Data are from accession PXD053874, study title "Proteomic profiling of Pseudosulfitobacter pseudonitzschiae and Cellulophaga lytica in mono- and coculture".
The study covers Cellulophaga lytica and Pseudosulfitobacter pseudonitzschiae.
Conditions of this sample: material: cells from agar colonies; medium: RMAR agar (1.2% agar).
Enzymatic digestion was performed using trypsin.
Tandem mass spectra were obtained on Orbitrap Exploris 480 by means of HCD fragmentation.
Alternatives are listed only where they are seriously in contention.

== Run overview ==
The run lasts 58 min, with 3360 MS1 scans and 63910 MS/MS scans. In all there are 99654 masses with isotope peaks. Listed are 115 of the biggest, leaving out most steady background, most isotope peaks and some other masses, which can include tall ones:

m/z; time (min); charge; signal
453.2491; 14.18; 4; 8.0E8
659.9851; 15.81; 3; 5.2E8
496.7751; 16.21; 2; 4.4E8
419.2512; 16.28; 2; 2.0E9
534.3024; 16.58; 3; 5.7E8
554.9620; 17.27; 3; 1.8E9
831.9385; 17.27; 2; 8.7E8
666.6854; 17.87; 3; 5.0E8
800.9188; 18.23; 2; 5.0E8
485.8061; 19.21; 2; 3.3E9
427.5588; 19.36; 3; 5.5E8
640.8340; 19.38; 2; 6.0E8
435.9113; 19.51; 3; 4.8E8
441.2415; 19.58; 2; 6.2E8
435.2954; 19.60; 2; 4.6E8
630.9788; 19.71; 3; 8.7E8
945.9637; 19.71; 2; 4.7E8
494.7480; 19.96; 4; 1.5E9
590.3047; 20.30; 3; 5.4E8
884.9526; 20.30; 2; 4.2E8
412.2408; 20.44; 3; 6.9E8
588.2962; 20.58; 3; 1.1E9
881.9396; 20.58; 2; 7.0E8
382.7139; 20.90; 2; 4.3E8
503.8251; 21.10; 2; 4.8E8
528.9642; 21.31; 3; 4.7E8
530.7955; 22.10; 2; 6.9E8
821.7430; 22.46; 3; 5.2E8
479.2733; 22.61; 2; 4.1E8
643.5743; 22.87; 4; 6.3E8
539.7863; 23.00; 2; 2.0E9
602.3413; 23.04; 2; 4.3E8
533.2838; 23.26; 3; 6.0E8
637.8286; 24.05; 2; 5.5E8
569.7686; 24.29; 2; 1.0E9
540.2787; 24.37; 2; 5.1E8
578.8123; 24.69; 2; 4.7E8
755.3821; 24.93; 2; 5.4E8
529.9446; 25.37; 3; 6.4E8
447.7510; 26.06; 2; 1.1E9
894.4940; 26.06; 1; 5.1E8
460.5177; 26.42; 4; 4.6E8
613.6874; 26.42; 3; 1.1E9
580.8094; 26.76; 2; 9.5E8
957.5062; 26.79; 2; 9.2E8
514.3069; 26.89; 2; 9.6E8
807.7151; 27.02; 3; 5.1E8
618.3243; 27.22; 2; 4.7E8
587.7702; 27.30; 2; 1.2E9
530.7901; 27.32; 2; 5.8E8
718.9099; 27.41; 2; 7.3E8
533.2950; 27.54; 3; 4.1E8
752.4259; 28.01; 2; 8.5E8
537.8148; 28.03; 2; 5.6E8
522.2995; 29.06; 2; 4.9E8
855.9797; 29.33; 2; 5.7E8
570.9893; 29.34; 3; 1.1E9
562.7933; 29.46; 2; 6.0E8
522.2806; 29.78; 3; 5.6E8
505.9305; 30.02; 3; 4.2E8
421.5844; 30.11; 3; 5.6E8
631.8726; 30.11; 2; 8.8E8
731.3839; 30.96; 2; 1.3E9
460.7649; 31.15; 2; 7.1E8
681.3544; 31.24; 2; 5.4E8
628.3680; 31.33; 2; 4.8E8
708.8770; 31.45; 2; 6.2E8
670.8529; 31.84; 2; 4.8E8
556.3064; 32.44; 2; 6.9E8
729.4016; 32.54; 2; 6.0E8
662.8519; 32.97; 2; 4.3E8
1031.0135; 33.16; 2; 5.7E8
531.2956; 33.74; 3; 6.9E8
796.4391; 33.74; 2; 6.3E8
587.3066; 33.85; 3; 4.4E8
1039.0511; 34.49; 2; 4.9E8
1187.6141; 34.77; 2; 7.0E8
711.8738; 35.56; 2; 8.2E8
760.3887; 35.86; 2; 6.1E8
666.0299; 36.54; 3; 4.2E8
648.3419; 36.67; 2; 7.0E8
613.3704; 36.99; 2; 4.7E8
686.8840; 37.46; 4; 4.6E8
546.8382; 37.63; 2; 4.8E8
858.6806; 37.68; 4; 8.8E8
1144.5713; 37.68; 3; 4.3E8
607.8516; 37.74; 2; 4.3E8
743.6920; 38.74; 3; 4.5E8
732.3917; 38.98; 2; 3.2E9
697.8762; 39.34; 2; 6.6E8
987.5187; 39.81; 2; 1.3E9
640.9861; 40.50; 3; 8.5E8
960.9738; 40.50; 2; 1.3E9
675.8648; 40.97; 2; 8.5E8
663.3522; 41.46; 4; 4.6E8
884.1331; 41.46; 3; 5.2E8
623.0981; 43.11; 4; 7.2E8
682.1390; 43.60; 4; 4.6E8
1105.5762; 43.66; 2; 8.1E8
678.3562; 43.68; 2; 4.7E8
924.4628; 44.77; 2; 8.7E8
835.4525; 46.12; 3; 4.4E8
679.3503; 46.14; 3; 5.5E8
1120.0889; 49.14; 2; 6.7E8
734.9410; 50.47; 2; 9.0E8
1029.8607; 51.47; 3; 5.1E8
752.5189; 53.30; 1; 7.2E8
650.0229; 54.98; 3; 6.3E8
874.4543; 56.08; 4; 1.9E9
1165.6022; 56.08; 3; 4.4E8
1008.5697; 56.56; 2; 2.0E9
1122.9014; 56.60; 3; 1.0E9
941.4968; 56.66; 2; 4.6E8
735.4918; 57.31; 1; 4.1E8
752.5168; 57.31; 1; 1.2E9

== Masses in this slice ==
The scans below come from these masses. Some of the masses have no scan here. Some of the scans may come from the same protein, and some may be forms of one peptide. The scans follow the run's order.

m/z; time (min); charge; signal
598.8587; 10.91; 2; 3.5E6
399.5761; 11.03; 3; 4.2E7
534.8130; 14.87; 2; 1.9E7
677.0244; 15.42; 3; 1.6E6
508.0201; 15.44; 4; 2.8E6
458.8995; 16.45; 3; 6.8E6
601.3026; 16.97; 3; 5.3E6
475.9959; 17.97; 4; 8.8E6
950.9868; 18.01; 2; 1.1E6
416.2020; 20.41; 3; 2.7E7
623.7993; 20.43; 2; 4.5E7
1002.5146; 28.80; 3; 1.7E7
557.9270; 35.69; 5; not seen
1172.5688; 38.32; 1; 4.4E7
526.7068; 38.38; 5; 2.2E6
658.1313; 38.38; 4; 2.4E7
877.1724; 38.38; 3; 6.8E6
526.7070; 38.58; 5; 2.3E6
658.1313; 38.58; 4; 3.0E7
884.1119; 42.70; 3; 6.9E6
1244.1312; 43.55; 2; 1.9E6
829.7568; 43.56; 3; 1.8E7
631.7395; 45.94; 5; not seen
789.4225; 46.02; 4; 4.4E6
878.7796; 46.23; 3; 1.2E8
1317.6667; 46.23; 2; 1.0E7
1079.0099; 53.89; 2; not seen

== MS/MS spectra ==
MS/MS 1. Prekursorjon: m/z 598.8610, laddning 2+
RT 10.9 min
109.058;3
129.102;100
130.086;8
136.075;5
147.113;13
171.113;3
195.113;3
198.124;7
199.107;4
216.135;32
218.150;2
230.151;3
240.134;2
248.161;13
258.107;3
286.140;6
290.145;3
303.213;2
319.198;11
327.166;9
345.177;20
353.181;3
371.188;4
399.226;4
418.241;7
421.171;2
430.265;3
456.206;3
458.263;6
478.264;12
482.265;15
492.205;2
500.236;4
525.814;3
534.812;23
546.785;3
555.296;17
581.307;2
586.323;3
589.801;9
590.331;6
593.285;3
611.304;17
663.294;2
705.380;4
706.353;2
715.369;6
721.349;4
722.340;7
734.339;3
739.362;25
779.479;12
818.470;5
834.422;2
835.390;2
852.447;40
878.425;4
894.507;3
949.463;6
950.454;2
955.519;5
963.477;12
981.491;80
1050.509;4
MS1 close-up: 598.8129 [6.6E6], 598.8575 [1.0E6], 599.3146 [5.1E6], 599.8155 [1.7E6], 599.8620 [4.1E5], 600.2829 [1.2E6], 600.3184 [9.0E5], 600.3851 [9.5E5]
Peak labels: y1 +K 147.113 | y2 +R 303.213 | y3 +D 418.241 | b7 779.479 | b8 +D 894.507 | y1-H2O 129.102 | y1-NH3 130.086
Proposed sequence: VVVRPLDDRK
Confidence: 0.90
Another precursor seems to contribute: SKELQEYATK (2+), giving b2 216.135 | y2 248.161 | y3 319.198 | b3 345.177 | b4 458.263 | y4 482.265 | b5 586.323 | y5 611.304 | y6 739.362 | y7 852.447 | b7 878.425 | b8 949.463 | y8 981.491 | b9 1050.509

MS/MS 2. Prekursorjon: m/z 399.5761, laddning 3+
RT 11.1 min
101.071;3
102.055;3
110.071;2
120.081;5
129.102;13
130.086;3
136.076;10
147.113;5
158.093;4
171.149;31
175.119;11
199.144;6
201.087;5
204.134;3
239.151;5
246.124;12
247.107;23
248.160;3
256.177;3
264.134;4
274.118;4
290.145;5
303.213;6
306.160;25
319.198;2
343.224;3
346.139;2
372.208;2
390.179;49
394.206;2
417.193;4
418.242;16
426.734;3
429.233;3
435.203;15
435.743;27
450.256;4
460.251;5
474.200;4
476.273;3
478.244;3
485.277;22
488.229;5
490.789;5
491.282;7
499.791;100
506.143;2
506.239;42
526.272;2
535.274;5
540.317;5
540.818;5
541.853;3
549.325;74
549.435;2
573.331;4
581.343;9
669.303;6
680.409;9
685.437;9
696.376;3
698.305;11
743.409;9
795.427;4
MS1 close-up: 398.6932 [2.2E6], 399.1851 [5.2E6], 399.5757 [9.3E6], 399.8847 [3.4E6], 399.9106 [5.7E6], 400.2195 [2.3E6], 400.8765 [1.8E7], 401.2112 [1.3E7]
Same neutral mass as scan 1, in a different charge state and at about the same time. Shared peaks include scan 1's y1, y2 and y3.
Peak labels: y1 +K 147.113 | y2 +R 303.213 | y3 +D 418.242 | y6 +PLD 743.409 | y6^2+ 372.208 | y7^2+ +R 450.256 | y8^2+ +V 499.791 | y9^2+ +V 549.325 | b2 +VV 199.144 | y1-H2O 129.102 | y1-NH3 130.086 | y8-H2O^2+ 490.789 | y8-NH3^2+ 491.282 | y9-H2O^2+ 540.317 | y9-NH3^2+ 540.818 | a2 171.149 | int VR 256.177
Proposed sequence: VVVRPLDDRK
Confidence: 0.99

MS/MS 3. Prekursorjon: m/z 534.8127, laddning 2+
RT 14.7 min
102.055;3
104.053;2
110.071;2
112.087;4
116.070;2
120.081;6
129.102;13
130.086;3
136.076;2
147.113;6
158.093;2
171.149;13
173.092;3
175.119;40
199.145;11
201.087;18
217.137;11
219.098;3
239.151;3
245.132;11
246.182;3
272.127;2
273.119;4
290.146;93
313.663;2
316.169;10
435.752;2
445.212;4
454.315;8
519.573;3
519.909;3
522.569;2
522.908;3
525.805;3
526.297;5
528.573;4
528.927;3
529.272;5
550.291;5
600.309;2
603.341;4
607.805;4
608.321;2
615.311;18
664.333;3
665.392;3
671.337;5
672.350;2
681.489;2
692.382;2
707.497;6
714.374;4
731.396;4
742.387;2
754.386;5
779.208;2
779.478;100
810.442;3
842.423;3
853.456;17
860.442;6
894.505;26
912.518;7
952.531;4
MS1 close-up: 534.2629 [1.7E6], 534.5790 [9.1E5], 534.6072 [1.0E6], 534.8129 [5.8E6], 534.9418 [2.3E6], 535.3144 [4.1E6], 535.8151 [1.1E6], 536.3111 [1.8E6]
Compared with scan 2, this peptide measures about 128.10 Da lighter. The peaks in common include that scan's b2. Moved by the same mass: scan 2's y2 to 175.119 (y1 here), y3 to 290.146 (y2 here), y6 to 615.311 (y5 here).
Peak labels: y1 +R 175.119 | y2 +D 290.146 | y5 +PLD 615.311 | b2 +VV 199.145 | b4 +VR 454.315 | b7 +PLD 779.478 | b8 +D 894.505 | y1-NH3 158.093 | y2-NH3 273.119 | y6-NH3 754.386 | y7-NH3 853.456 | y8-NH3 952.531 | a2 171.149 | precursor-H2O^2+ 525.805 | precursor-NH3^2+ 526.297 | Imm-R-NH3 112.087
Proposed sequence: VVVRPLDDR
Confidence: 0.99

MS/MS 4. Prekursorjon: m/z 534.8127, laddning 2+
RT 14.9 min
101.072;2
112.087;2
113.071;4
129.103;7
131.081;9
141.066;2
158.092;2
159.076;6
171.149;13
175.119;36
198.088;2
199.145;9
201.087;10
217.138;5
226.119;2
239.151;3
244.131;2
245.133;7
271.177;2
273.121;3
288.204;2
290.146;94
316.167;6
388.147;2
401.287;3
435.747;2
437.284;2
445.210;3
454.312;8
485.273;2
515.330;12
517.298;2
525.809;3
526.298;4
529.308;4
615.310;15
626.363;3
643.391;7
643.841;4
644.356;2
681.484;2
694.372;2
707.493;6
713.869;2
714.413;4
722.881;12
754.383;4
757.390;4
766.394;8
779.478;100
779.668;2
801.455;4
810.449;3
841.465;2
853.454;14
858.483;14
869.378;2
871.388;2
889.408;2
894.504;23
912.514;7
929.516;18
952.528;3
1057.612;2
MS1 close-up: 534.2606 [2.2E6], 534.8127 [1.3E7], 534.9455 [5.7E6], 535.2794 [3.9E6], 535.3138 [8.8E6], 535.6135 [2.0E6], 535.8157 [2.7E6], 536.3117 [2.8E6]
The same precursor as scan 3 and at about the same time. Recurring here: scan 3's b2, b4, b7, b8, y1, y2 and y5.
Peak labels: y1 +R 175.119 | y2 +D 290.146 | y5 +PLD 615.310 | y7^2+ +VR 435.747 | y8^2+ +V 485.273 | b2 +VV 199.145 | b4 +VR 454.312 | b7 +PLD 779.478 | b8 +D 894.504 | y1-NH3 158.092 | y2-NH3 273.121 | y3-NH3 388.147 | y6-NH3 754.383 | y7-NH3 853.454 | y8-NH3 952.528 | b4-NH3 437.284 | a2 171.149 | precursor-H2O^2+ 525.809 | precursor-NH3^2+ 526.298 | Imm-R-NH3 112.087
Proposed sequence: VVVRPLDDR
Confidence: 0.99
Another precursor seems to contribute: ASGTNDKAGSAQNLLR (3+), giving b2 159.076 | y2 288.204 | y3 401.287 | y4 515.330 | y5 643.391 | y7 801.455 | y8 858.483 | y9 929.516 | y10 1057.612

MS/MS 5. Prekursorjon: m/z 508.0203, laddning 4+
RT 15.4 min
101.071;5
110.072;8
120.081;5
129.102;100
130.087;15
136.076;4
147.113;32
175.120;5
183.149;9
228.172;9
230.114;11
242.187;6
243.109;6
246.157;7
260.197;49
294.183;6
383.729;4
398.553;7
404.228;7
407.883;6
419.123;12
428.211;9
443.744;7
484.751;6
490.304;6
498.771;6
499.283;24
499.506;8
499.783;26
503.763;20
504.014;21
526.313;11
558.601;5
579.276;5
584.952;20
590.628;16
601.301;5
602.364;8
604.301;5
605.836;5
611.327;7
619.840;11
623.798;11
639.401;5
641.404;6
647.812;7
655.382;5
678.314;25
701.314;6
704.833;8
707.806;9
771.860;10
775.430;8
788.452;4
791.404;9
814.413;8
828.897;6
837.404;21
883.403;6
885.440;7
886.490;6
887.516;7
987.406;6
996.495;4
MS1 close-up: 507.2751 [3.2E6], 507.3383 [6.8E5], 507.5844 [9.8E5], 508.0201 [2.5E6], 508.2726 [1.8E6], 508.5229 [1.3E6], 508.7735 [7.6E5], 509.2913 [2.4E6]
Peak labels: y1 +K 147.113 | y2 +L 260.197 | y5 +C[+71.0371]ED 678.314 | y6 +I 791.404 | y10^2+ 623.798 | y14^2+ 837.404 | y14^3+ 558.601 | y15^3+ +K 601.301 | b2 +KV 228.172 | b6 655.382 | b11^2+ 619.840 | b15^2+ 885.440 | b15^3+ 590.628 | y1-H2O 129.102 | y1-NH3 130.087 | y2-H2O 242.187 | y14-NH3^2+ 828.897 | b7-NH3^2+ 383.729 | b11-NH3^2+ 611.327 | precursor-NH3^4+ 503.763 | int C[+71.0371]ED 419.123 | Imm-H 110.072 | Imm-F 120.081 | precursor-NH3^4+ isotope 504.014
Proposed sequence: KVKPSDKGFNHIC[+71.0371]EDLK
Confidence: 0.90

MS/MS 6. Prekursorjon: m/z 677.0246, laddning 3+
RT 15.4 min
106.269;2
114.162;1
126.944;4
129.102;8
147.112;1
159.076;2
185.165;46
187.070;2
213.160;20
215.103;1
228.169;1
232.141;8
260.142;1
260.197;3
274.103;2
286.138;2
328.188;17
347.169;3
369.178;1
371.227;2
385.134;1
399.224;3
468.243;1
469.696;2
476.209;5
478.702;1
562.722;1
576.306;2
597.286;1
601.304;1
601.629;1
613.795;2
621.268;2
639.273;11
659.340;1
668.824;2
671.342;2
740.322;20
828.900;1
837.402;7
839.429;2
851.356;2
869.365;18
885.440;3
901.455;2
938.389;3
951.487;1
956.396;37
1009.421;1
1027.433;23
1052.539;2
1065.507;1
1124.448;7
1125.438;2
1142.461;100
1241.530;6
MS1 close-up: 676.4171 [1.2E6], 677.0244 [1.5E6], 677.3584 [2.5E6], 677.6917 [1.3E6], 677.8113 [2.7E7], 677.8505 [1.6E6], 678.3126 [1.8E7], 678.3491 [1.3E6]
Same neutral mass as scan 5, in a different charge state and at about the same time. Shared peaks include that scan's b2, b15^2+, y1, y2, y14^2+ and y15^3+.
Peak labels: y1 +K 147.112 | y2 +L 260.197 | y14^2+ 837.402 | y15^2+ +K 901.455 | y15^3+ 601.304 | b2 +KV 228.169 | b6^2+ 328.188 | b15^2+ 885.440 | y1-H2O 129.102 | y14-NH3^2+ 828.900 | precursor-NH3^3+ 671.342
Proposed sequence: KVKPSDKGFNHIC[+71.0371]EDLK
Confidence: 0.90

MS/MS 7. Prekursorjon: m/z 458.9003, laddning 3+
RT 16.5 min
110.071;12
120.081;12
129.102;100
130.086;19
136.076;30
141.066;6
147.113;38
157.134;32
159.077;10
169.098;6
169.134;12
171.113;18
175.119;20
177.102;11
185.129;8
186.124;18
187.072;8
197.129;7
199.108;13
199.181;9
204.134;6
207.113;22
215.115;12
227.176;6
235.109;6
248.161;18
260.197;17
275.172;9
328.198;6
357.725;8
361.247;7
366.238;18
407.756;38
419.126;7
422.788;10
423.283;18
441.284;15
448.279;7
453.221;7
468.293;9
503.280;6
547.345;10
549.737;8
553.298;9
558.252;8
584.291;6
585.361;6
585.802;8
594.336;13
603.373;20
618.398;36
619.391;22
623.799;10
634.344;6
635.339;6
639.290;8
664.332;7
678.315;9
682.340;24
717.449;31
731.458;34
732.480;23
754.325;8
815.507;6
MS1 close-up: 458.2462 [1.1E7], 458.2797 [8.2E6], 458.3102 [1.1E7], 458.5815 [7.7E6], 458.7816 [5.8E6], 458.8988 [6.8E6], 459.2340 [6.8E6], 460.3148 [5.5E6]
Against scan 6, the neutral mass is about 654.37 Da lighter. Recurring here: that scan's y1 and y2. Moved by the same mass, divided by the ion's charge: scan 6's b15^2+ to 558.252 (b9^2+ here).
Peak labels: y1 +K 147.113 | y2 +L 260.197 | y5 +C[+71.0371]ED 678.315 | y10^2+ 623.799 | b2 +KG 186.124 | b5 +FNH 584.291 | b9^2+ 558.252 | y1-H2O 129.102 | y1-NH3 130.086 | b2-NH3 169.098 | b4-H2O^2+ 215.115 | b9-NH3^2+ 549.737 | precursor-NH3^3+ 453.221 | Imm-H 110.071 | Imm-F 120.081
Proposed sequence: KGFNHIC[+71.0371]EDLK
Confidence: 0.85

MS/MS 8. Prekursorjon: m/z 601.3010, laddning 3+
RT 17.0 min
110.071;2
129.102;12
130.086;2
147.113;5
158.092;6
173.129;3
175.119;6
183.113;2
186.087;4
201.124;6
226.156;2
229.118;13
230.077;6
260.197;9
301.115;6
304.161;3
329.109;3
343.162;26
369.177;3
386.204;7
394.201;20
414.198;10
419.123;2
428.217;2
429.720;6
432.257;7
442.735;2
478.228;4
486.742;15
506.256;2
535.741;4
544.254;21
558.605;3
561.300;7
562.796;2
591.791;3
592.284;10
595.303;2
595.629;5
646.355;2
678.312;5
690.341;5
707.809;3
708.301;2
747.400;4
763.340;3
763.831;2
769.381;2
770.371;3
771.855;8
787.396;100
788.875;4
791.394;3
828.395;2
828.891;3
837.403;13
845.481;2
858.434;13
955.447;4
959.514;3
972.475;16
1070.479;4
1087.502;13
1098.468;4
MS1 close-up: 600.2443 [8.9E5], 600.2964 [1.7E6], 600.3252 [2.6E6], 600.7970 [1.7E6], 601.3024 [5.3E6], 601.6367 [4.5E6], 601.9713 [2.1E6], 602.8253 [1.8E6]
Against scan 6, the neutral mass is about 227.17 Da lighter. The peaks in common include scan 6's y1, y2 and y14^2+. Moved by the same mass, divided by the ion's charge: scan 6's b15^2+ to 771.855 (b13^2+ here).
Peak labels: y1 +K 147.113 | y2 +L 260.197 | y5 +C[+71.0371]ED 678.312 | y6 +I 791.394 | y13^2+ 788.875 | y14^2+ +P 837.403 | y14^3+ 558.605 | b2 +KP 226.156 | b4 +SD 428.217 | b9^2+ 506.256 | b10^2+ +I 562.796 | b13^2+ +C[+71.0371]ED 771.855 | b14^2+ +L 828.395 | y1-H2O 129.102 | y1-NH3 130.086 | y14-NH3^2+ 828.891 | b13-NH3^2+ 763.340 | precursor-H2O^3+ 595.303 | precursor-NH3^3+ 595.629 | Imm-H 110.071
Proposed sequence: KPSDKGFNHIC[+71.0371]EDLK
Confidence: 0.80

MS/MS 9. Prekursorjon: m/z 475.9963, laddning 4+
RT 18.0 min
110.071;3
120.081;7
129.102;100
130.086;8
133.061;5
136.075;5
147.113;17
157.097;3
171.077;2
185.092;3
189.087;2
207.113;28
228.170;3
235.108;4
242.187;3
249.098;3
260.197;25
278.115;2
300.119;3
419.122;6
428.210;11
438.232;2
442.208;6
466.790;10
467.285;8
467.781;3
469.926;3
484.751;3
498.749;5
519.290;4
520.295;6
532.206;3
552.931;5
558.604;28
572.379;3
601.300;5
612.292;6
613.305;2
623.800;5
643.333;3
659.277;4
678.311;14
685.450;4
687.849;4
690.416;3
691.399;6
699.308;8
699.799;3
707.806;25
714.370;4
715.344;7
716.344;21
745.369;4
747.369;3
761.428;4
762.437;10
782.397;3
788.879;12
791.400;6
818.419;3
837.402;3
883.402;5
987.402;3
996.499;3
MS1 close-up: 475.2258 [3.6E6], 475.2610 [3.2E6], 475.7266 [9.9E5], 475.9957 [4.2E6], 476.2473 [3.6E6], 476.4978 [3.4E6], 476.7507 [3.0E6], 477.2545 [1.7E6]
Against scan 6, the neutral mass is about 128.10 Da lighter. Recurring here: that scan's y1, y2, y14^2+ and y15^3+.
Peak labels: y1 +K 147.113 | y2 +L 260.197 | y5 +C[+71.0371]ED 678.311 | y6 +I 791.400 | y10^2+ 623.800 | y11^2+ +K 687.849 | y12^2+ +D 745.369 | y13^2+ +S 788.879 | y14^2+ +P 837.402 | y14^3+ 558.604 | y15^3+ +K 601.300 | b2 +VK 228.170 | y1-H2O 129.102 | y1-NH3 130.086 | y2-H2O 242.187 | int PSD 300.119 | int C[+71.0371]ED 419.122 | int IC[+71.0371]ED 532.206 | Imm-H 110.071 | Imm-F 120.081
Proposed sequence: VKPSDKGFNHIC[+71.0371]EDLK
Confidence: 0.90

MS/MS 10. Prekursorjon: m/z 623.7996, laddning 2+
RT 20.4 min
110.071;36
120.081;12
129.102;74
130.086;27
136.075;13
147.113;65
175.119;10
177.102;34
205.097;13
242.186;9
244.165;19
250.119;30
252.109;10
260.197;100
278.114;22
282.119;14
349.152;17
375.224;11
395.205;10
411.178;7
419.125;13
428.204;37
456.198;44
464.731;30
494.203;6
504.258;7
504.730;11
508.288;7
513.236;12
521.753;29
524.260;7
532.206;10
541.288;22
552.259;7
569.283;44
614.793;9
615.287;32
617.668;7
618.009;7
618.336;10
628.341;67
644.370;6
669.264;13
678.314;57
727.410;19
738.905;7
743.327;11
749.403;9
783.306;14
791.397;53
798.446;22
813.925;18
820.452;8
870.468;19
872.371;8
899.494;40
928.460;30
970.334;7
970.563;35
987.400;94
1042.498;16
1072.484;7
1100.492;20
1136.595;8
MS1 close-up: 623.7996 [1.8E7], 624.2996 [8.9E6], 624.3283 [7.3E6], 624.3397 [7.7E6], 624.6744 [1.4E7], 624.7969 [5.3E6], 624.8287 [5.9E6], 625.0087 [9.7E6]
Relative to scan 7, this peptide measures about 128.09 Da lighter. The peaks in common include scan 7's y1, y2 and y5. Shifted by that mass, divided by the ion's charge: scan 7's b5 to 456.198 (b4 here), b9^2+ to 494.203 (b8^2+ here).
Peak labels: y1 +K 147.113 | y2 +L 260.197 | y3 +D 375.224 | y5 +C[+71.0371]E 678.314 | y6 +I 791.397 | y7 +H 928.460 | y7^2+ 464.731 | y8 +N 1042.498 | y8^2+ 521.753 | b2 +GF 205.097 | b4 +NH 456.198 | b5 +I 569.283 | b6 +C[+71.0371] 743.327 | b7 +E 872.371 | b8 +D 987.400 | b8^2+ 494.203 | b9 +L 1100.492 | y1-H2O 129.102 | y1-NH3 130.086 | y2-H2O 242.186 | y8-NH3^2+ 513.236 | b5-NH3 552.259 | a2 177.102 | a4 428.204 | a5 541.288 | a9 1072.484 | precursor-H2O^2+ 614.793 | precursor-NH3^2+ 615.287 | int NH 252.109 | int C[+71.0371]ED 419.125 | int IC[+71.0371]ED 532.206 | Imm-H 110.071 | Imm-F 120.081
Proposed sequence: GFNHIC[+71.0371]EDLK
Confidence: 0.90
Another precursor seems to contribute: NYATAVPIQDR (2+), giving y1 175.119 | b2 278.114 | b3 349.152 | y5 628.341 | y6 727.410 | y7 798.446 | y8 899.494

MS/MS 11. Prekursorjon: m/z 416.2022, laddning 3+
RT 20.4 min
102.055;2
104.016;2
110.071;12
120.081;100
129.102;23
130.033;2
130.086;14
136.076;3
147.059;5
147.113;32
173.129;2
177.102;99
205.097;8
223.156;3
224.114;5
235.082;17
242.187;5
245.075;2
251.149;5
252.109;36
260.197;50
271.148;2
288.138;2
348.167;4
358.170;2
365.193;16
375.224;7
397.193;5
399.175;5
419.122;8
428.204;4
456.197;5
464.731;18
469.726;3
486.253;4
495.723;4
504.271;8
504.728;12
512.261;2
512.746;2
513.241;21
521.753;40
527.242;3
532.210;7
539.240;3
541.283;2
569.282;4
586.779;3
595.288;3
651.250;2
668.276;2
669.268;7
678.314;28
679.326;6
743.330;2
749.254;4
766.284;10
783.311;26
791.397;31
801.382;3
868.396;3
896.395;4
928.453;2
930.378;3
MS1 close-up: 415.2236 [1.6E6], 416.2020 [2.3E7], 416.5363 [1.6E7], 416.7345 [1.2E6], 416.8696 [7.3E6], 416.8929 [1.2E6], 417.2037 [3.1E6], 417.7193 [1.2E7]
The same neutral mass as scan 10, at another charge and at about the same time. Shared peaks include that scan's y1, y2, y3, y5, y6, y7, y7^2+ and y8^2+.
Peak labels: y1 +K 147.113 | y2 +L 260.197 | y3 +D 375.224 | y4 +E 504.271 | y5 +C[+71.0371] 678.314 | y6 +I 791.397 | y7 +H 928.453 | y7^2+ 464.731 | y8^2+ +N 521.753 | y9^2+ +F 595.288 | y9^3+ 397.193 | b2 +GF 205.097 | b4 +NH 456.197 | b5 +I 569.282 | b6 +C[+71.0371] 743.330 | y1-H2O 129.102 | y1-NH3 130.086 | y2-H2O 242.187 | y4-H2O 486.253 | y8-H2O^2+ 512.746 | y8-NH3^2+ 513.241 | y9-NH3^2+ 586.779 | a2 177.102 | a4 428.204 | int HI-CO 223.156 | int NH-CO 224.114 | int ED 245.075 | int HI 251.149 | int NH 252.109 | int IC[+71.0371] 288.138 | int NHI 365.193 | int FNH 399.175 | int C[+71.0371]ED 419.122 | int FNHI 512.261 | int IC[+71.0371]ED 532.210 | int NHIC[+71.0371] 539.240 | Imm-E 102.055 | Imm-H 110.071 | Imm-F 120.081
Proposed sequence: GFNHIC[+71.0371]EDLK
Confidence: 0.90

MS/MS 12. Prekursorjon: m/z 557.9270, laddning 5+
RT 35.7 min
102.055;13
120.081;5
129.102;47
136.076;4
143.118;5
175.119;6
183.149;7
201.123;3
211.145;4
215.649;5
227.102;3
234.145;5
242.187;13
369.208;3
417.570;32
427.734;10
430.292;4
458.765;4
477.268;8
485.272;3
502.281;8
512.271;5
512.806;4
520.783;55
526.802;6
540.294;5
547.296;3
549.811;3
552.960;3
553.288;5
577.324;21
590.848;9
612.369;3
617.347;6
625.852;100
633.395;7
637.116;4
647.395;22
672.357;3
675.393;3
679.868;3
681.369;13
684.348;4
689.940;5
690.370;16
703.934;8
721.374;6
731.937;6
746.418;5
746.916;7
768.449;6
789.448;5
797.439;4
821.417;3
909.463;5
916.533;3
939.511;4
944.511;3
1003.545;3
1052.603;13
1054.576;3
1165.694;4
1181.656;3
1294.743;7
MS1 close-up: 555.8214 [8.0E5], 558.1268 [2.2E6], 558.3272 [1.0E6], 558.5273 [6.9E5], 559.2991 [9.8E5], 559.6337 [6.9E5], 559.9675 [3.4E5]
Peak labels: y1 +R 175.119 | y3 +VR 430.292 | y3^2+ 215.649 | y7^2+ 427.734 | y8^2+ +V 477.268 | y9^2+ +S 520.783 | y10^2+ +L 577.324 | y11^2+ +P 625.852 | y11^3+ 417.570 | y12^2+ +E 690.370 | y13^2+ +I 746.916 | b2 +LK 242.187 | b6 684.348 | b7 +L 797.439 | b11^2+ 590.848 | b12^2+ +L 647.395 | b13^2+ +I 703.934 | b14^2+ +E 768.449 | b20^2+ 1052.603 | y9-NH3^2+ 512.271 | y11-NH3^2+ 617.347 | y12-H2O^2+ 681.369 | int PL-CO 183.149 | int LS 201.123 | int PL 211.145 | int PE 227.102 | Imm-E 102.055
Proposed sequence: LKPETDLKLAALIEPLSVATHDVRR
Confidence: 0.99

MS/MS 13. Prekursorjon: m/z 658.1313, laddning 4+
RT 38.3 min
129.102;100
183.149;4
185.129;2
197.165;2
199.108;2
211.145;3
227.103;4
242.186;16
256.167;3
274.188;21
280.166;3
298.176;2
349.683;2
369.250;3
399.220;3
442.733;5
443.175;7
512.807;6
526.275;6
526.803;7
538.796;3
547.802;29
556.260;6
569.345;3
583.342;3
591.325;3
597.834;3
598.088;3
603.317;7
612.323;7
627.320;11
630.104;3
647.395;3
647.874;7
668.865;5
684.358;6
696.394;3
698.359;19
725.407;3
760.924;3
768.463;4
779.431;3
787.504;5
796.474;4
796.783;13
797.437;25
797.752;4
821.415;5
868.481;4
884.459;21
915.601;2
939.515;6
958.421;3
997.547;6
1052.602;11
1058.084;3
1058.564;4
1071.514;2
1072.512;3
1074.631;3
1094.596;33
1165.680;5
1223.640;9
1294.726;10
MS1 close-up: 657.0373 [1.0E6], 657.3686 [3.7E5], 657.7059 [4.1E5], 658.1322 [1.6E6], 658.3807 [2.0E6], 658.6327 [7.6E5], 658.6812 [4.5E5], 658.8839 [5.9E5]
Compared with scan 12, the neutral mass is about 156.10 Da lighter. The peaks in common include that scan's b2, b6, b7, b12^2+ and b14^2+. Moved by the same mass, divided by the ion's charge: scan 12's y3 to 274.188 (y2 here), y7^2+ to 349.683 (y6^2+ here), y9^2+ to 442.733 (y8^2+ here), y11^2+ to 547.802 (y10^2+ here), y12^2+ to 612.323 (y11^2+ here).
Peak labels: y2 +VR 274.188 | y4 +HD 526.275 | y5 +T 627.320 | y6 +A 698.359 | y6^2+ 349.683 | y8 +SV 884.459 | y8^2+ 442.733 | y9 +L 997.547 | y10 +P 1094.596 | y10^2+ 547.802 | y11 +E 1223.640 | y11^2+ 612.323 | y12^2+ +I 668.865 | y13^2+ +L 725.407 | y14^2+ +A 760.924 | y22^3+ 796.783 | y22^4+ 597.834 | b2 +LK 242.186 | b6 684.358 | b7 +L 797.437 | b7^2+ 399.220 | b12^2+ 647.395 | b14^2+ +IE 768.463 | y10-H2O^2+ 538.796 | y11-H2O^2+ 603.317 | b7-H2O 779.431 | int PL-CO 183.149 | int LA 185.129 | int PE-CO 199.108 | int PL 211.145 | int PE 227.103 | int LAA 256.167 | int PLS-H2O 280.166 | int PLS 298.176 | int LAAL 369.250 | int PETD 443.175 | int PETDL 556.260 | y22^4+ isotope 598.088
Proposed sequence: LKPETDLKLAALIEPLSVATHDVR
Confidence: 0.99

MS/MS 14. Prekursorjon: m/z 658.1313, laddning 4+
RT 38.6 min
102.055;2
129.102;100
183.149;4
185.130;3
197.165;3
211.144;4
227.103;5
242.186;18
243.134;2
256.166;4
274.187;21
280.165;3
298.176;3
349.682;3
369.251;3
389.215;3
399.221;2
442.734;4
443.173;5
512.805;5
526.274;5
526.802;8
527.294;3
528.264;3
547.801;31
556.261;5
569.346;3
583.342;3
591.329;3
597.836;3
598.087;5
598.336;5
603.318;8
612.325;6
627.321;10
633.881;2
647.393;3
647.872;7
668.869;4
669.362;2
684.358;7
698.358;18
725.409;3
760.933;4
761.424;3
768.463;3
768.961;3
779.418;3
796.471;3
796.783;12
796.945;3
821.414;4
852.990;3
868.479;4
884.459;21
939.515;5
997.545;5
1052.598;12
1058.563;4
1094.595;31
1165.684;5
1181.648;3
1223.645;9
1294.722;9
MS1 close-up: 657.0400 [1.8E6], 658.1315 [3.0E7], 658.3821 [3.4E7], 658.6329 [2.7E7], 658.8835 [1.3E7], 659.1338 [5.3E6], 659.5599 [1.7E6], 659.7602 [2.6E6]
The same precursor as scan 13 and at about the same time. The peaks in common include that scan's y10^2+, y11, y11^2+, y12^2+, y13^2+, y14^2+, y22^3+ and y22^4+.
Peak labels: y2 +VR 274.187 | y3 +D 389.215 | y4 +H 526.274 | y5 +T 627.321 | y6 +A 698.358 | y6^2+ 349.682 | y8 +SV 884.459 | y8^2+ 442.734 | y9 +L 997.545 | y10 +P 1094.595 | y10^2+ 547.801 | y11 +E 1223.645 | y11^2+ 612.325 | y12^2+ +I 668.869 | y13^2+ +L 725.409 | y14^2+ +A 760.933 | y16^2+ +LA 852.990 | y22^3+ 796.783 | y22^4+ 597.836 | b2 +LK 242.186 | b6 684.358 | b7^2+ +L 399.221 | b12^2+ 647.393 | b14^2+ +IE 768.463 | y11-H2O^2+ 603.318 | int PL-CO 183.149 | int LA 185.130 | int PL 211.144 | int PE 227.103 | int IE 243.134 | int LAA 256.166 | int PLS-H2O 280.165 | int PLS 298.176 | int LAAL 369.251 | int PETDL 556.261 | Imm-E 102.055 | y22^4+ isotope 598.087 | y22^4+ 2nd isotope 598.336 | b14^2+ isotope 768.961
Proposed sequence: LKPETDLKLAALIEPLSVATHDVR
Confidence: 0.99

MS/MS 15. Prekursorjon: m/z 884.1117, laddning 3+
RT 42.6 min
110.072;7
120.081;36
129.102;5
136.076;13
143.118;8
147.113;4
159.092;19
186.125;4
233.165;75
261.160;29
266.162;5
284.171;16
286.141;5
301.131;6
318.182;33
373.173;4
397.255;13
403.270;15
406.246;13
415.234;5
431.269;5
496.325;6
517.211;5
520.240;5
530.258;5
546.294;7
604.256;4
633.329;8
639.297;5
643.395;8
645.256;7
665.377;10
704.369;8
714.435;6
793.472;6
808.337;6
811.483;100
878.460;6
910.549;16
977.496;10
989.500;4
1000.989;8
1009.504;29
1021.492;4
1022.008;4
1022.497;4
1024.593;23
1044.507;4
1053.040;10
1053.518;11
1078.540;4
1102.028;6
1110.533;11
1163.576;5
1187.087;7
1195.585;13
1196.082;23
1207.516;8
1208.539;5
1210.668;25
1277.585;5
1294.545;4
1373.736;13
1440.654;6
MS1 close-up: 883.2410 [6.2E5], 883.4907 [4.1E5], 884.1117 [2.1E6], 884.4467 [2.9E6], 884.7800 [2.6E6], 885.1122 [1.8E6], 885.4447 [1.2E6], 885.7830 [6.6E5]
Peak labels: y1 +K 147.113 | y2 +H 284.171 | y3 +L 397.255 | y4 +V 496.325 | y5 +F 643.395 | y6 +A 714.435 | y7 +P 811.483 | y7^2+ 406.246 | y8 +V 910.549 | y9 +N 1024.593 | y10 +W 1210.668 | y11 +Y 1373.736 | y17^2+ 1009.504 | y19^2+ +DS 1110.533 | y21^2+ +GI 1195.585 | b2 +FI 261.160 | b3 +G 318.182 | b4 +I 431.269 | b5 +D 546.294 | b6 +S 633.329 | b12 1277.585 | b13 +Y 1440.654 | y1-H2O 129.102 | y2-H2O 266.162 | y17-NH3^2+ 1000.989 | y18-NH3^2+ 1044.507 | y19-CH4SO^2+ 1078.540 | y19-NH3^2+ 1102.028 | y21-NH3^2+ 1187.087 | a2 233.165 | a4 403.270 | int GID 286.141 | int WN 301.131 | int GIDS 373.173 | int VPAF 415.234 | int PGSM[Oxidation]Q 517.211 | int PAFVLH 665.377 | Imm-H 110.072 | Imm-F 120.081 | Imm-Y 136.076 | Imm-W 159.092 | y21^2+ isotope 1196.082
Proposed sequence: FIGIDSPGSM[Oxidation]QQYWNVPAFVLHK
Confidence: 0.98

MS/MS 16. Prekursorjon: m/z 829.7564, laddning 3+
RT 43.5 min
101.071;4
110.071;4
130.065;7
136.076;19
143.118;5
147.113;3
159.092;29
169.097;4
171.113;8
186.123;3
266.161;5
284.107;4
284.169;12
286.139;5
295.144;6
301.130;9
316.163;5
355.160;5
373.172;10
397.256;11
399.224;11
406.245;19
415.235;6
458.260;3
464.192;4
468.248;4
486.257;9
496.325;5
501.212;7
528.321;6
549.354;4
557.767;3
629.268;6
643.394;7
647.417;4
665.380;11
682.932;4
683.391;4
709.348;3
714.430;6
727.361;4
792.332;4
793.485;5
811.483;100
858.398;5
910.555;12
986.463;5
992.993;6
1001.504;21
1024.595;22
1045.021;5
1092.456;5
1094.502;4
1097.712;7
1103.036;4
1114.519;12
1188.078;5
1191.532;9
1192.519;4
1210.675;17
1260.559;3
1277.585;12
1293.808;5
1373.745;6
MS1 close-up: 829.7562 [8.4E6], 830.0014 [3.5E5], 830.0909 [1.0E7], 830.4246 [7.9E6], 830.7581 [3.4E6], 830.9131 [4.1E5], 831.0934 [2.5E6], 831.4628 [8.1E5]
Against scan 15, this peptide measures about 163.07 Da lighter. Recurring here: scan 15's y5, y6, y7, y7^2+, y8, y9, y10 and y11. Moved by the same mass: that scan's b12 to 1114.519 (b11 here), b13 to 1277.585 (b12 here).
Peak labels: y1 +K 147.113 | y2 +H 284.169 | y3 +L 397.256 | y4 +V 496.325 | y5 +F 643.394 | y6 +A 714.430 | y7 +P 811.483 | y7^2+ 406.245 | y8 +V 910.555 | y9 +N 1024.595 | y10 +W 1210.675 | y11 +Y 1373.745 | y17^2+ 1001.504 | y18^2+ +S 1045.021 | b2 +IG 171.113 | b4 +ID 399.224 | b5 +S 486.257 | b8 +PGS 727.361 | b9 +M 858.398 | b10 +Q 986.463 | b11 +Q 1114.519 | b12 +Y 1277.585 | y2-H2O 266.161 | y17-NH3^2+ 992.993 | b5-H2O 468.248 | b8-H2O 709.348 | b12-NH3 1260.559 | a2 143.118 | a5 458.260 | int PA 169.097 | int GID 286.139 | int WN 301.130 | int PAF 316.163 | int GIDS 373.172 | int VPAF 415.235 | int YWN 464.192 | int PGSMQ 501.212 | int PAFVL 528.321 | int PGSMQQ 629.268 | int PAFVLH 665.380 | Imm-Q 101.071 | Imm-H 110.071 | Imm-Y 136.076 | Imm-W 159.092
Proposed sequence: IGIDSPGSMQQYWNVPAFVLHK
Confidence: 0.99

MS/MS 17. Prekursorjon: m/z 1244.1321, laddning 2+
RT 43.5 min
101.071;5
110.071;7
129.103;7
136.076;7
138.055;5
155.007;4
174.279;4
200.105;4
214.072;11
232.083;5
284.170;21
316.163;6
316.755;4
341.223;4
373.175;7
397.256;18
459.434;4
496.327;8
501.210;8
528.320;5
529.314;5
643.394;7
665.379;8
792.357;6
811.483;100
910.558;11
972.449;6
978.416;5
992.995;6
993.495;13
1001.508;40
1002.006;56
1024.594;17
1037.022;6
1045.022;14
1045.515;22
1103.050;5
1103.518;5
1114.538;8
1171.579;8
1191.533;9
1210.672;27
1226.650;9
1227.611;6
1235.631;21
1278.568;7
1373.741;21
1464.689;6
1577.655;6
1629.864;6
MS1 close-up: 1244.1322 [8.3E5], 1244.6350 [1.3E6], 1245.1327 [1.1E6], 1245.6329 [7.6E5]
Same neutral mass as scan 16, at another charge and at about the same time. Shared peaks include that scan's y5, y7, y8, y9, y10, y11, y17^2+ and y18^2+.
Peak labels: y2 +HK 284.170 | y3 +L 397.256 | y4 +V 496.327 | y5 +F 643.394 | y7 +PA 811.483 | y8 +V 910.558 | y9 +N 1024.594 | y10 +W 1210.672 | y11 +Y 1373.741 | y13 +QQ 1629.864 | y17^2+ 1001.508 | y18^2+ +S 1045.022 | b11 1114.538 | y1-H2O 129.103 | y17-NH3^2+ 992.995 | precursor-NH3^2+ 1235.631 | int GIDS 373.175 | int PAFVL 528.320 | int PAFVLH 665.379 | Imm-Q 101.071 | Imm-H 110.071 | Imm-Y 136.076 | y17-NH3^2+ isotope 993.495 | y17^2+ isotope 1002.006 | y18^2+ isotope 1045.515
Proposed sequence: IGIDSPGSMQQYWNVPAFVLHK
Confidence: 0.99

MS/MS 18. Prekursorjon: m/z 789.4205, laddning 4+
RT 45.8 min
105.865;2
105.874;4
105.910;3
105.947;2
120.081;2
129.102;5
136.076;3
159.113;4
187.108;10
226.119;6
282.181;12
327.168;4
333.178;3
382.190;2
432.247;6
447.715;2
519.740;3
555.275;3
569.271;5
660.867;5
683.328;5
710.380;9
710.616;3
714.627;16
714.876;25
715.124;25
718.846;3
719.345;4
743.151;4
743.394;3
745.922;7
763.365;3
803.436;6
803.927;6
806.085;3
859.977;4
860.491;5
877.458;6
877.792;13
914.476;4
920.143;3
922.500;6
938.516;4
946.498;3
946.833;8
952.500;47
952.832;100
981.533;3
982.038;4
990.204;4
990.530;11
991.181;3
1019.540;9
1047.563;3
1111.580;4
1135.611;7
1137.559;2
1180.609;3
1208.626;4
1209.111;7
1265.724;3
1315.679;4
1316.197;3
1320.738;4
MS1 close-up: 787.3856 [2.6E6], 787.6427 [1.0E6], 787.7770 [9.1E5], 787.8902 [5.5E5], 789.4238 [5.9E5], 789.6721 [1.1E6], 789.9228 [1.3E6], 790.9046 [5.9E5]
Peak labels: y3 +GEK 333.178 | y14^2+ 745.922 | y15^2+ +D 803.436 | y16^2+ +I 859.977 | y19^2+ +SGV 981.533 | y21^2+ +EM 1111.580 | y23^2+ +GH 1208.626 | y23^3+ 806.085 | y25^2+ +TI 1315.679 | y25^3+ 877.458 | y26^3+ +Q 920.143 | y27^3+ +P 952.500 | y27^4+ 714.627 | y28^3+ +I 990.204 | b2 +VS 187.108 | y1-H2O 129.102 | b3-H2O 282.181 | a2 159.113 | int PQT 327.168 | Imm-F 120.081 | y27^4+ isotope 714.876 | y27^4+ 2nd isotope 715.124 | y25^3+ isotope 877.792 | y27^3+ isotope 952.832 | y19^2+ isotope 982.038 | y28^3+ isotope 990.530
Proposed sequence: VSIPQTIGHEMSGVIDVVGKNVTNFKAGEK
Confidence: 0.90

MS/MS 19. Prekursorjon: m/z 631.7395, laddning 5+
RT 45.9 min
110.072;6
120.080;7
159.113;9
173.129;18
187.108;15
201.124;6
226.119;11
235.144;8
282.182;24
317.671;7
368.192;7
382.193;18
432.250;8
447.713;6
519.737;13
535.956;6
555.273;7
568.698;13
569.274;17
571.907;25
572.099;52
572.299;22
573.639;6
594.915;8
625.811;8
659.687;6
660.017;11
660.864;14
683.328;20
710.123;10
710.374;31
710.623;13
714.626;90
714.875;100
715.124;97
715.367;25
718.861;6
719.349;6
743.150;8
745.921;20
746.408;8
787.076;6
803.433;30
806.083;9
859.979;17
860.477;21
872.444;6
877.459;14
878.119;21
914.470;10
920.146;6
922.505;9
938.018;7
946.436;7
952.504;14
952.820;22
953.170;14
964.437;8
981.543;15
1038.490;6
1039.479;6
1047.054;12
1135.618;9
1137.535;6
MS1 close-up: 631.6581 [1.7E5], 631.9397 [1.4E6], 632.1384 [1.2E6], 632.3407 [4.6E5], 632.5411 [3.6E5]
The same neutral mass as scan 18, at another charge and at about the same time. The peaks in common include scan 18's y14^2+, y15^2+, y16^2+, y19^2+, y23^3+, y25^3+, y26^3+ and y27^3+.
Peak labels: y14^2+ 745.921 | y15^2+ +D 803.433 | y15^3+ 535.956 | y16^2+ +I 859.979 | y18^2+ +GV 938.018 | y19^2+ +S 981.543 | y20^2+ +M 1047.054 | y22^3+ +HE 787.076 | y23^3+ +G 806.083 | y25^3+ +TI 877.459 | y26^3+ +Q 920.146 | y27^3+ +P 952.504 | b2 +VS 187.108 | b14^2+ 718.861 | b3-H2O 282.182 | a2 159.113 | Imm-H 110.072 | Imm-F 120.080 | y16^2+ isotope 860.477
Proposed sequence: VSIPQTIGHEMSGVIDVVGKNVTNFKAGEK
Confidence: 0.90

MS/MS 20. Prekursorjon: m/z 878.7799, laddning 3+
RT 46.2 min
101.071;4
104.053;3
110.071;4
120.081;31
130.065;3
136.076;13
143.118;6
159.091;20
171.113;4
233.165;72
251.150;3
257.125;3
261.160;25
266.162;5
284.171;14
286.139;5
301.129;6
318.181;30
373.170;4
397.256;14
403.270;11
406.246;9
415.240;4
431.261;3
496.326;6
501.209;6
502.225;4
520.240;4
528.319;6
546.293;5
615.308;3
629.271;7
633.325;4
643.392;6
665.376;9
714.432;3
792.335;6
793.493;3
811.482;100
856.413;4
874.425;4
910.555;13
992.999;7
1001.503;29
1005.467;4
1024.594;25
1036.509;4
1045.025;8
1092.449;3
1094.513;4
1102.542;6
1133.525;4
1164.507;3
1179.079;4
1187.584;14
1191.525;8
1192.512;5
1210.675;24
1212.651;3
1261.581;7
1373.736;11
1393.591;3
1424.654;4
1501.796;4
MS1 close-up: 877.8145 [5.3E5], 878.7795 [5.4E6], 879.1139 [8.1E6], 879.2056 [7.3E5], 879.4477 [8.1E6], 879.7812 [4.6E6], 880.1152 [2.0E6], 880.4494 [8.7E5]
Against scan 15, this peptide measures about 16.00 Da lighter. Shared peaks include that scan's y5, y6, y7, y7^2+, y8, y9, y10 and y11. Shifted by that mass, divided by the ion's charge: scan 15's b12 to 1261.581, b13 to 1424.654, y17^2+ to 1001.503, y19^2+ to 1102.542, y21^2+ to 1187.584.
Peak labels: y2 +HK 284.171 | y3 +L 397.256 | y4 +V 496.326 | y5 +F 643.392 | y6 +A 714.432 | y7 +P 811.482 | y7^2+ 406.246 | y8 +V 910.555 | y9 +N 1024.594 | y10 +W 1210.675 | y11 +Y 1373.736 | y12 +Q 1501.796 | y17^2+ 1001.503 | y18^2+ +S 1045.025 | y19^2+ +D 1102.542 | y21^2+ +GI 1187.584 | b2 +FI 261.160 | b3 +G 318.181 | b4 +I 431.261 | b5 +D 546.293 | b6 +S 633.325 | b9 +PGS 874.425 | b10 +M 1005.467 | b11 +Q 1133.525 | b12 +Q 1261.581 | b13 +Y 1424.654 | y2-H2O 266.162 | y17-NH3^2+ 992.999 | y18-NH3^2+ 1036.509 | y21-NH3^2+ 1179.079 | b6-H2O 615.308 | b9-H2O 856.413 | a2 233.165 | a4 403.270 | int IG-CO 143.118 | int IG 171.113 | int LH 251.150 | int QQ 257.125 | int GID 286.139 | int WN 301.129 | int GIDS 373.170 | int PAFVL 528.319 | int PGSMQQ 629.271 | int PAFVLH 665.376 | Imm-Q 101.071 | Imm-M 104.053 | Imm-H 110.071 | Imm-F 120.081 | Imm-Y 136.076 | Imm-W 159.091
Proposed sequence: FIGIDSPGSMQQYWNVPAFVLHK
Confidence: 0.99

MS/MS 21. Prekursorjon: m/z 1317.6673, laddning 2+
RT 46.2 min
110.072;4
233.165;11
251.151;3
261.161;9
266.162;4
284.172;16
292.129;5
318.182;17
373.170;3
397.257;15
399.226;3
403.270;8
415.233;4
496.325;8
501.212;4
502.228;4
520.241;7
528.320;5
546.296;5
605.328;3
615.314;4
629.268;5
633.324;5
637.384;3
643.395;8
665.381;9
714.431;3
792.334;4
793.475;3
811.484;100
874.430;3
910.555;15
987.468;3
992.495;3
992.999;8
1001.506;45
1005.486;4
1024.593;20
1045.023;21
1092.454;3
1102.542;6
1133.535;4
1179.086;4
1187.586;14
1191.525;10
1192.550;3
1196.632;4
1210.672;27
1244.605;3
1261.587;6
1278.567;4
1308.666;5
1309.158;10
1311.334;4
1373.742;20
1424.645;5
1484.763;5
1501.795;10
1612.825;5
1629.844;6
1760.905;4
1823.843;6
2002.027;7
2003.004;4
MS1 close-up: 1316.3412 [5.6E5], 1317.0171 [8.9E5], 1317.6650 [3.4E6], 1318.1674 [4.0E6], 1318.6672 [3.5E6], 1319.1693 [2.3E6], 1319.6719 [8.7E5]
The same neutral mass as scan 20, at another charge and at about the same time. The peaks in common include scan 20's y9, y10, y11, y12, y17^2+, y18^2+, y19^2+ and y21^2+.
Peak labels: y2 +HK 284.172 | y3 +L 397.257 | y4 +V 496.325 | y5 +F 643.395 | y6 +A 714.431 | y7 +P 811.484 | y8 +V 910.555 | y9 +N 1024.593 | y10 +W 1210.672 | y11 +Y 1373.742 | y12 +Q 1501.795 | y13 +Q 1629.844 | y14 +M 1760.905 | y17 +PGS 2002.027 | y17^2+ 1001.506 | y18^2+ +S 1045.023 | y19^2+ +D 1102.542 | y21^2+ +GI 1187.586 | b2 +FI 261.161 | b3 +G 318.182 | b5 +ID 546.296 | b6 +S 633.324 | b9 +PGS 874.430 | b10 +M 1005.486 | b11 +Q 1133.535 | b12 +Q 1261.587 | b13 +Y 1424.645 | b16 +WNV 1823.843 | b22^2+ 1244.605 | y2-H2O 266.162 | y12-NH3 1484.763 | y13-NH3 1612.825 | y17-H2O^2+ 992.495 | y17-NH3^2+ 992.999 | y21-NH3^2+ 1179.086 | b6-H2O 615.314 | b10-H2O 987.468 | a2 233.165 | a6 605.328 | precursor-H2O^2+ 1308.666 | precursor-NH3^2+ 1309.158 | int LH 251.151 | int QY 292.129 | int GIDS 373.170 | int IGID 399.226 | int VPAF 415.233 | int PGSMQ 501.212 | int PAFVL 528.320 | int PGSMQQ 629.268 | int PAFVLH 665.381 | Imm-H 110.072
Proposed sequence: FIGIDSPGSMQQYWNVPAFVLHK
Confidence: 0.99

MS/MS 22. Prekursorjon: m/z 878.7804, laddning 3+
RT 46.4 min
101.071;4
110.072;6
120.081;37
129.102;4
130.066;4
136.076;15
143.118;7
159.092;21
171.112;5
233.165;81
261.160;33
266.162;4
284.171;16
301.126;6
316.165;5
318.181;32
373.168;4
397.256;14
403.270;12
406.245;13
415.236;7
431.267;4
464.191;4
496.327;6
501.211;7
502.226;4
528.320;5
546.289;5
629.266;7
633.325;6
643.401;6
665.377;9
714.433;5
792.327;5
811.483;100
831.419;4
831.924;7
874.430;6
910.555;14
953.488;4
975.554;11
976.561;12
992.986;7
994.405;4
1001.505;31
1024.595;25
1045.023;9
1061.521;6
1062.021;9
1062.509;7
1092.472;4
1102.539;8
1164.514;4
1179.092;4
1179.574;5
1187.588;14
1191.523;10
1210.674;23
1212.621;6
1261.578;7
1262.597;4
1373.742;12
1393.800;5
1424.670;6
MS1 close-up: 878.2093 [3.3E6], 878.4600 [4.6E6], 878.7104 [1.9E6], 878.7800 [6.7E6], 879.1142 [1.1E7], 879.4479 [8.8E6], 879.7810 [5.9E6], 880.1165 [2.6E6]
Same neutral mass as scan 21, at another charge and at about the same time. The peaks in common include that scan's y8, y9, y10, y11, y17^2+, y18^2+, y19^2+ and y21^2+.
Peak labels: y2 +HK 284.171 | y3 +L 397.256 | y4 +V 496.327 | y5 +F 643.401 | y6 +A 714.433 | y7 +P 811.483 | y7^2+ 406.245 | y8 +V 910.555 | y9 +N 1024.595 | y10 +W 1210.674 | y11 +Y 1373.742 | y17^2+ 1001.505 | y18^2+ +S 1045.023 | y19^2+ +D 1102.539 | y21^2+ +GI 1187.588 | b2 +FI 261.160 | b3 +G 318.181 | b4 +I 431.267 | b5 +D 546.289 | b6 +S 633.325 | b9 +PGS 874.430 | b12 +MQQ 1261.578 | b13 +Y 1424.670 | y1-H2O 129.102 | y2-H2O 266.162 | y17-NH3^2+ 992.986 | y21-NH3^2+ 1179.092 | a2 233.165 | a4 403.270 | int IG-CO 143.118 | int IG 171.112 | int PAF 316.165 | int VPAF 415.236 | int YWN 464.191 | int PGSMQ 501.211 | int PAFVL 528.320 | int PAFVLH 665.377 | Imm-Q 101.071 | Imm-H 110.072 | Imm-F 120.081 | Imm-Y 136.076 | Imm-W 159.092
Proposed sequence: FIGIDSPGSMQQYWNVPAFVLHK
Confidence: 0.99

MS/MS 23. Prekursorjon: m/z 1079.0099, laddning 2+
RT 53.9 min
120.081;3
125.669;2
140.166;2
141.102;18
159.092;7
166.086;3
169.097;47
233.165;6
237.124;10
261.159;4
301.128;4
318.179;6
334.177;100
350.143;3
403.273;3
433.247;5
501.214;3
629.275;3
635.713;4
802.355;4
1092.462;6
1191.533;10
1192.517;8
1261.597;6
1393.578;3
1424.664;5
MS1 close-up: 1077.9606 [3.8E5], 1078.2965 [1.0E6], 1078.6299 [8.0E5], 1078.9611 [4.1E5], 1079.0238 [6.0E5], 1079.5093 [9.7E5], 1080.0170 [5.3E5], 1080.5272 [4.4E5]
Against scan 20, this peptide measures about 477.31 Da lighter. Recurring here: that scan's b2, b3, b12 and b13. Moved by the same mass: that scan's y6 to 237.124 (y2 here), y7 to 334.177 (y3 here), y8 to 433.247 (y4 here).
Peak labels: y1 +F 166.086 | y2 +A 237.124 | y3 +P 334.177 | y4 +V 433.247 | b2 +FI 261.159 | b3 +G 318.179 | b12 1261.597 | b13 +Y 1424.664 | a2 233.165 | int PA-CO 141.102 | int PA 169.097 | int WN 301.128 | int PGSMQ 501.214 | int PGSMQQ 629.275 | Imm-F 120.081 | Imm-W 159.092
Proposed sequence: FIGIDSPGSMQQYWNVPAF
Confidence: 0.90

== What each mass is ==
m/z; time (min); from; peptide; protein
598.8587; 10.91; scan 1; VVVRPLDDRK; L-threonine 3-dehydrogenase (F0RIB7)
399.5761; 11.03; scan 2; VVVRPLDDRK; L-threonine 3-dehydrogenase (F0RIB7)
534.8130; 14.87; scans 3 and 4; VVVRPLDDR; L-threonine 3-dehydrogenase (F0RIB7)
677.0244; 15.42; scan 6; KVKPSDKGFNHIC[+71.0371]EDLK; L-threonine 3-dehydrogenase (F0RIB7)
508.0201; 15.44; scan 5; KVKPSDKGFNHIC[+71.0371]EDLK; L-threonine 3-dehydrogenase (F0RIB7)
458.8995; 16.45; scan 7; KGFNHIC[+71.0371]EDLK; L-threonine 3-dehydrogenase (F0RIB7)
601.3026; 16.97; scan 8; KPSDKGFNHIC[+71.0371]EDLK (uncertain); L-threonine 3-dehydrogenase (F0RIB7), if the peptide is right
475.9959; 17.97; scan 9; VKPSDKGFNHIC[+71.0371]EDLK; L-threonine 3-dehydrogenase (F0RIB7)
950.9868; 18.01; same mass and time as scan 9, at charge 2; VKPSDKGFNHIC[+71.0371]EDLK; L-threonine 3-dehydrogenase (F0RIB7)
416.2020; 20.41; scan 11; GFNHIC[+71.0371]EDLK; L-threonine 3-dehydrogenase (F0RIB7)
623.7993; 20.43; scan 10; GFNHIC[+71.0371]EDLK; L-threonine 3-dehydrogenase (F0RIB7)
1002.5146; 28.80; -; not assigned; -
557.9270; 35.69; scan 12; LKPETDLKLAALIEPLSVATHDVRR; L-threonine 3-dehydrogenase (F0RIB7)
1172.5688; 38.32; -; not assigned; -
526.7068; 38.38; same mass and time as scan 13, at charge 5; LKPETDLKLAALIEPLSVATHDVR; L-threonine 3-dehydrogenase (F0RIB7)
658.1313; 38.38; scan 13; LKPETDLKLAALIEPLSVATHDVR; L-threonine 3-dehydrogenase (F0RIB7)
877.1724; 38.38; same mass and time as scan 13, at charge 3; LKPETDLKLAALIEPLSVATHDVR; L-threonine 3-dehydrogenase (F0RIB7)
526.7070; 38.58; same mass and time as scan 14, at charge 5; LKPETDLKLAALIEPLSVATHDVR; L-threonine 3-dehydrogenase (F0RIB7)
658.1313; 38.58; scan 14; LKPETDLKLAALIEPLSVATHDVR; L-threonine 3-dehydrogenase (F0RIB7)
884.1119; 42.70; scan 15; FIGIDSPGSM[Oxidation]QQYWNVPAFVLHK; L-threonine 3-dehydrogenase (F0RIB7)
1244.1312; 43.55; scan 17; IGIDSPGSMQQYWNVPAFVLHK; L-threonine 3-dehydrogenase (F0RIB7)
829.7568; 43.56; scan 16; IGIDSPGSMQQYWNVPAFVLHK; L-threonine 3-dehydrogenase (F0RIB7)
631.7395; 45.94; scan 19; VSIPQTIGHEMSGVIDVVGKNVTNFKAGEK; L-threonine 3-dehydrogenase (F0RIB7)
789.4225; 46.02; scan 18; VSIPQTIGHEMSGVIDVVGKNVTNFKAGEK; L-threonine 3-dehydrogenase (F0RIB7)
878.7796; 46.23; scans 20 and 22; FIGIDSPGSMQQYWNVPAFVLHK; L-threonine 3-dehydrogenase (F0RIB7)
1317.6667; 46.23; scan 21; FIGIDSPGSMQQYWNVPAFVLHK; L-threonine 3-dehydrogenase (F0RIB7)
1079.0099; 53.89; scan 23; FIGIDSPGSMQQYWNVPAF; L-threonine 3-dehydrogenase (F0RIB7)

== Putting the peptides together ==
- Scans 1, 2, 3, 4, 5, 6, 7, 9, 10, 11, 12, 13, 14, 15, 16, 17, 18, 19, 20, 21, 22 and 23: 12 peptides of L-threonine 3-dehydrogenase (Celly_0408, F0RIB7). These scans cover residues 52-155 of its 338 residues. Scan 8 may belong here too.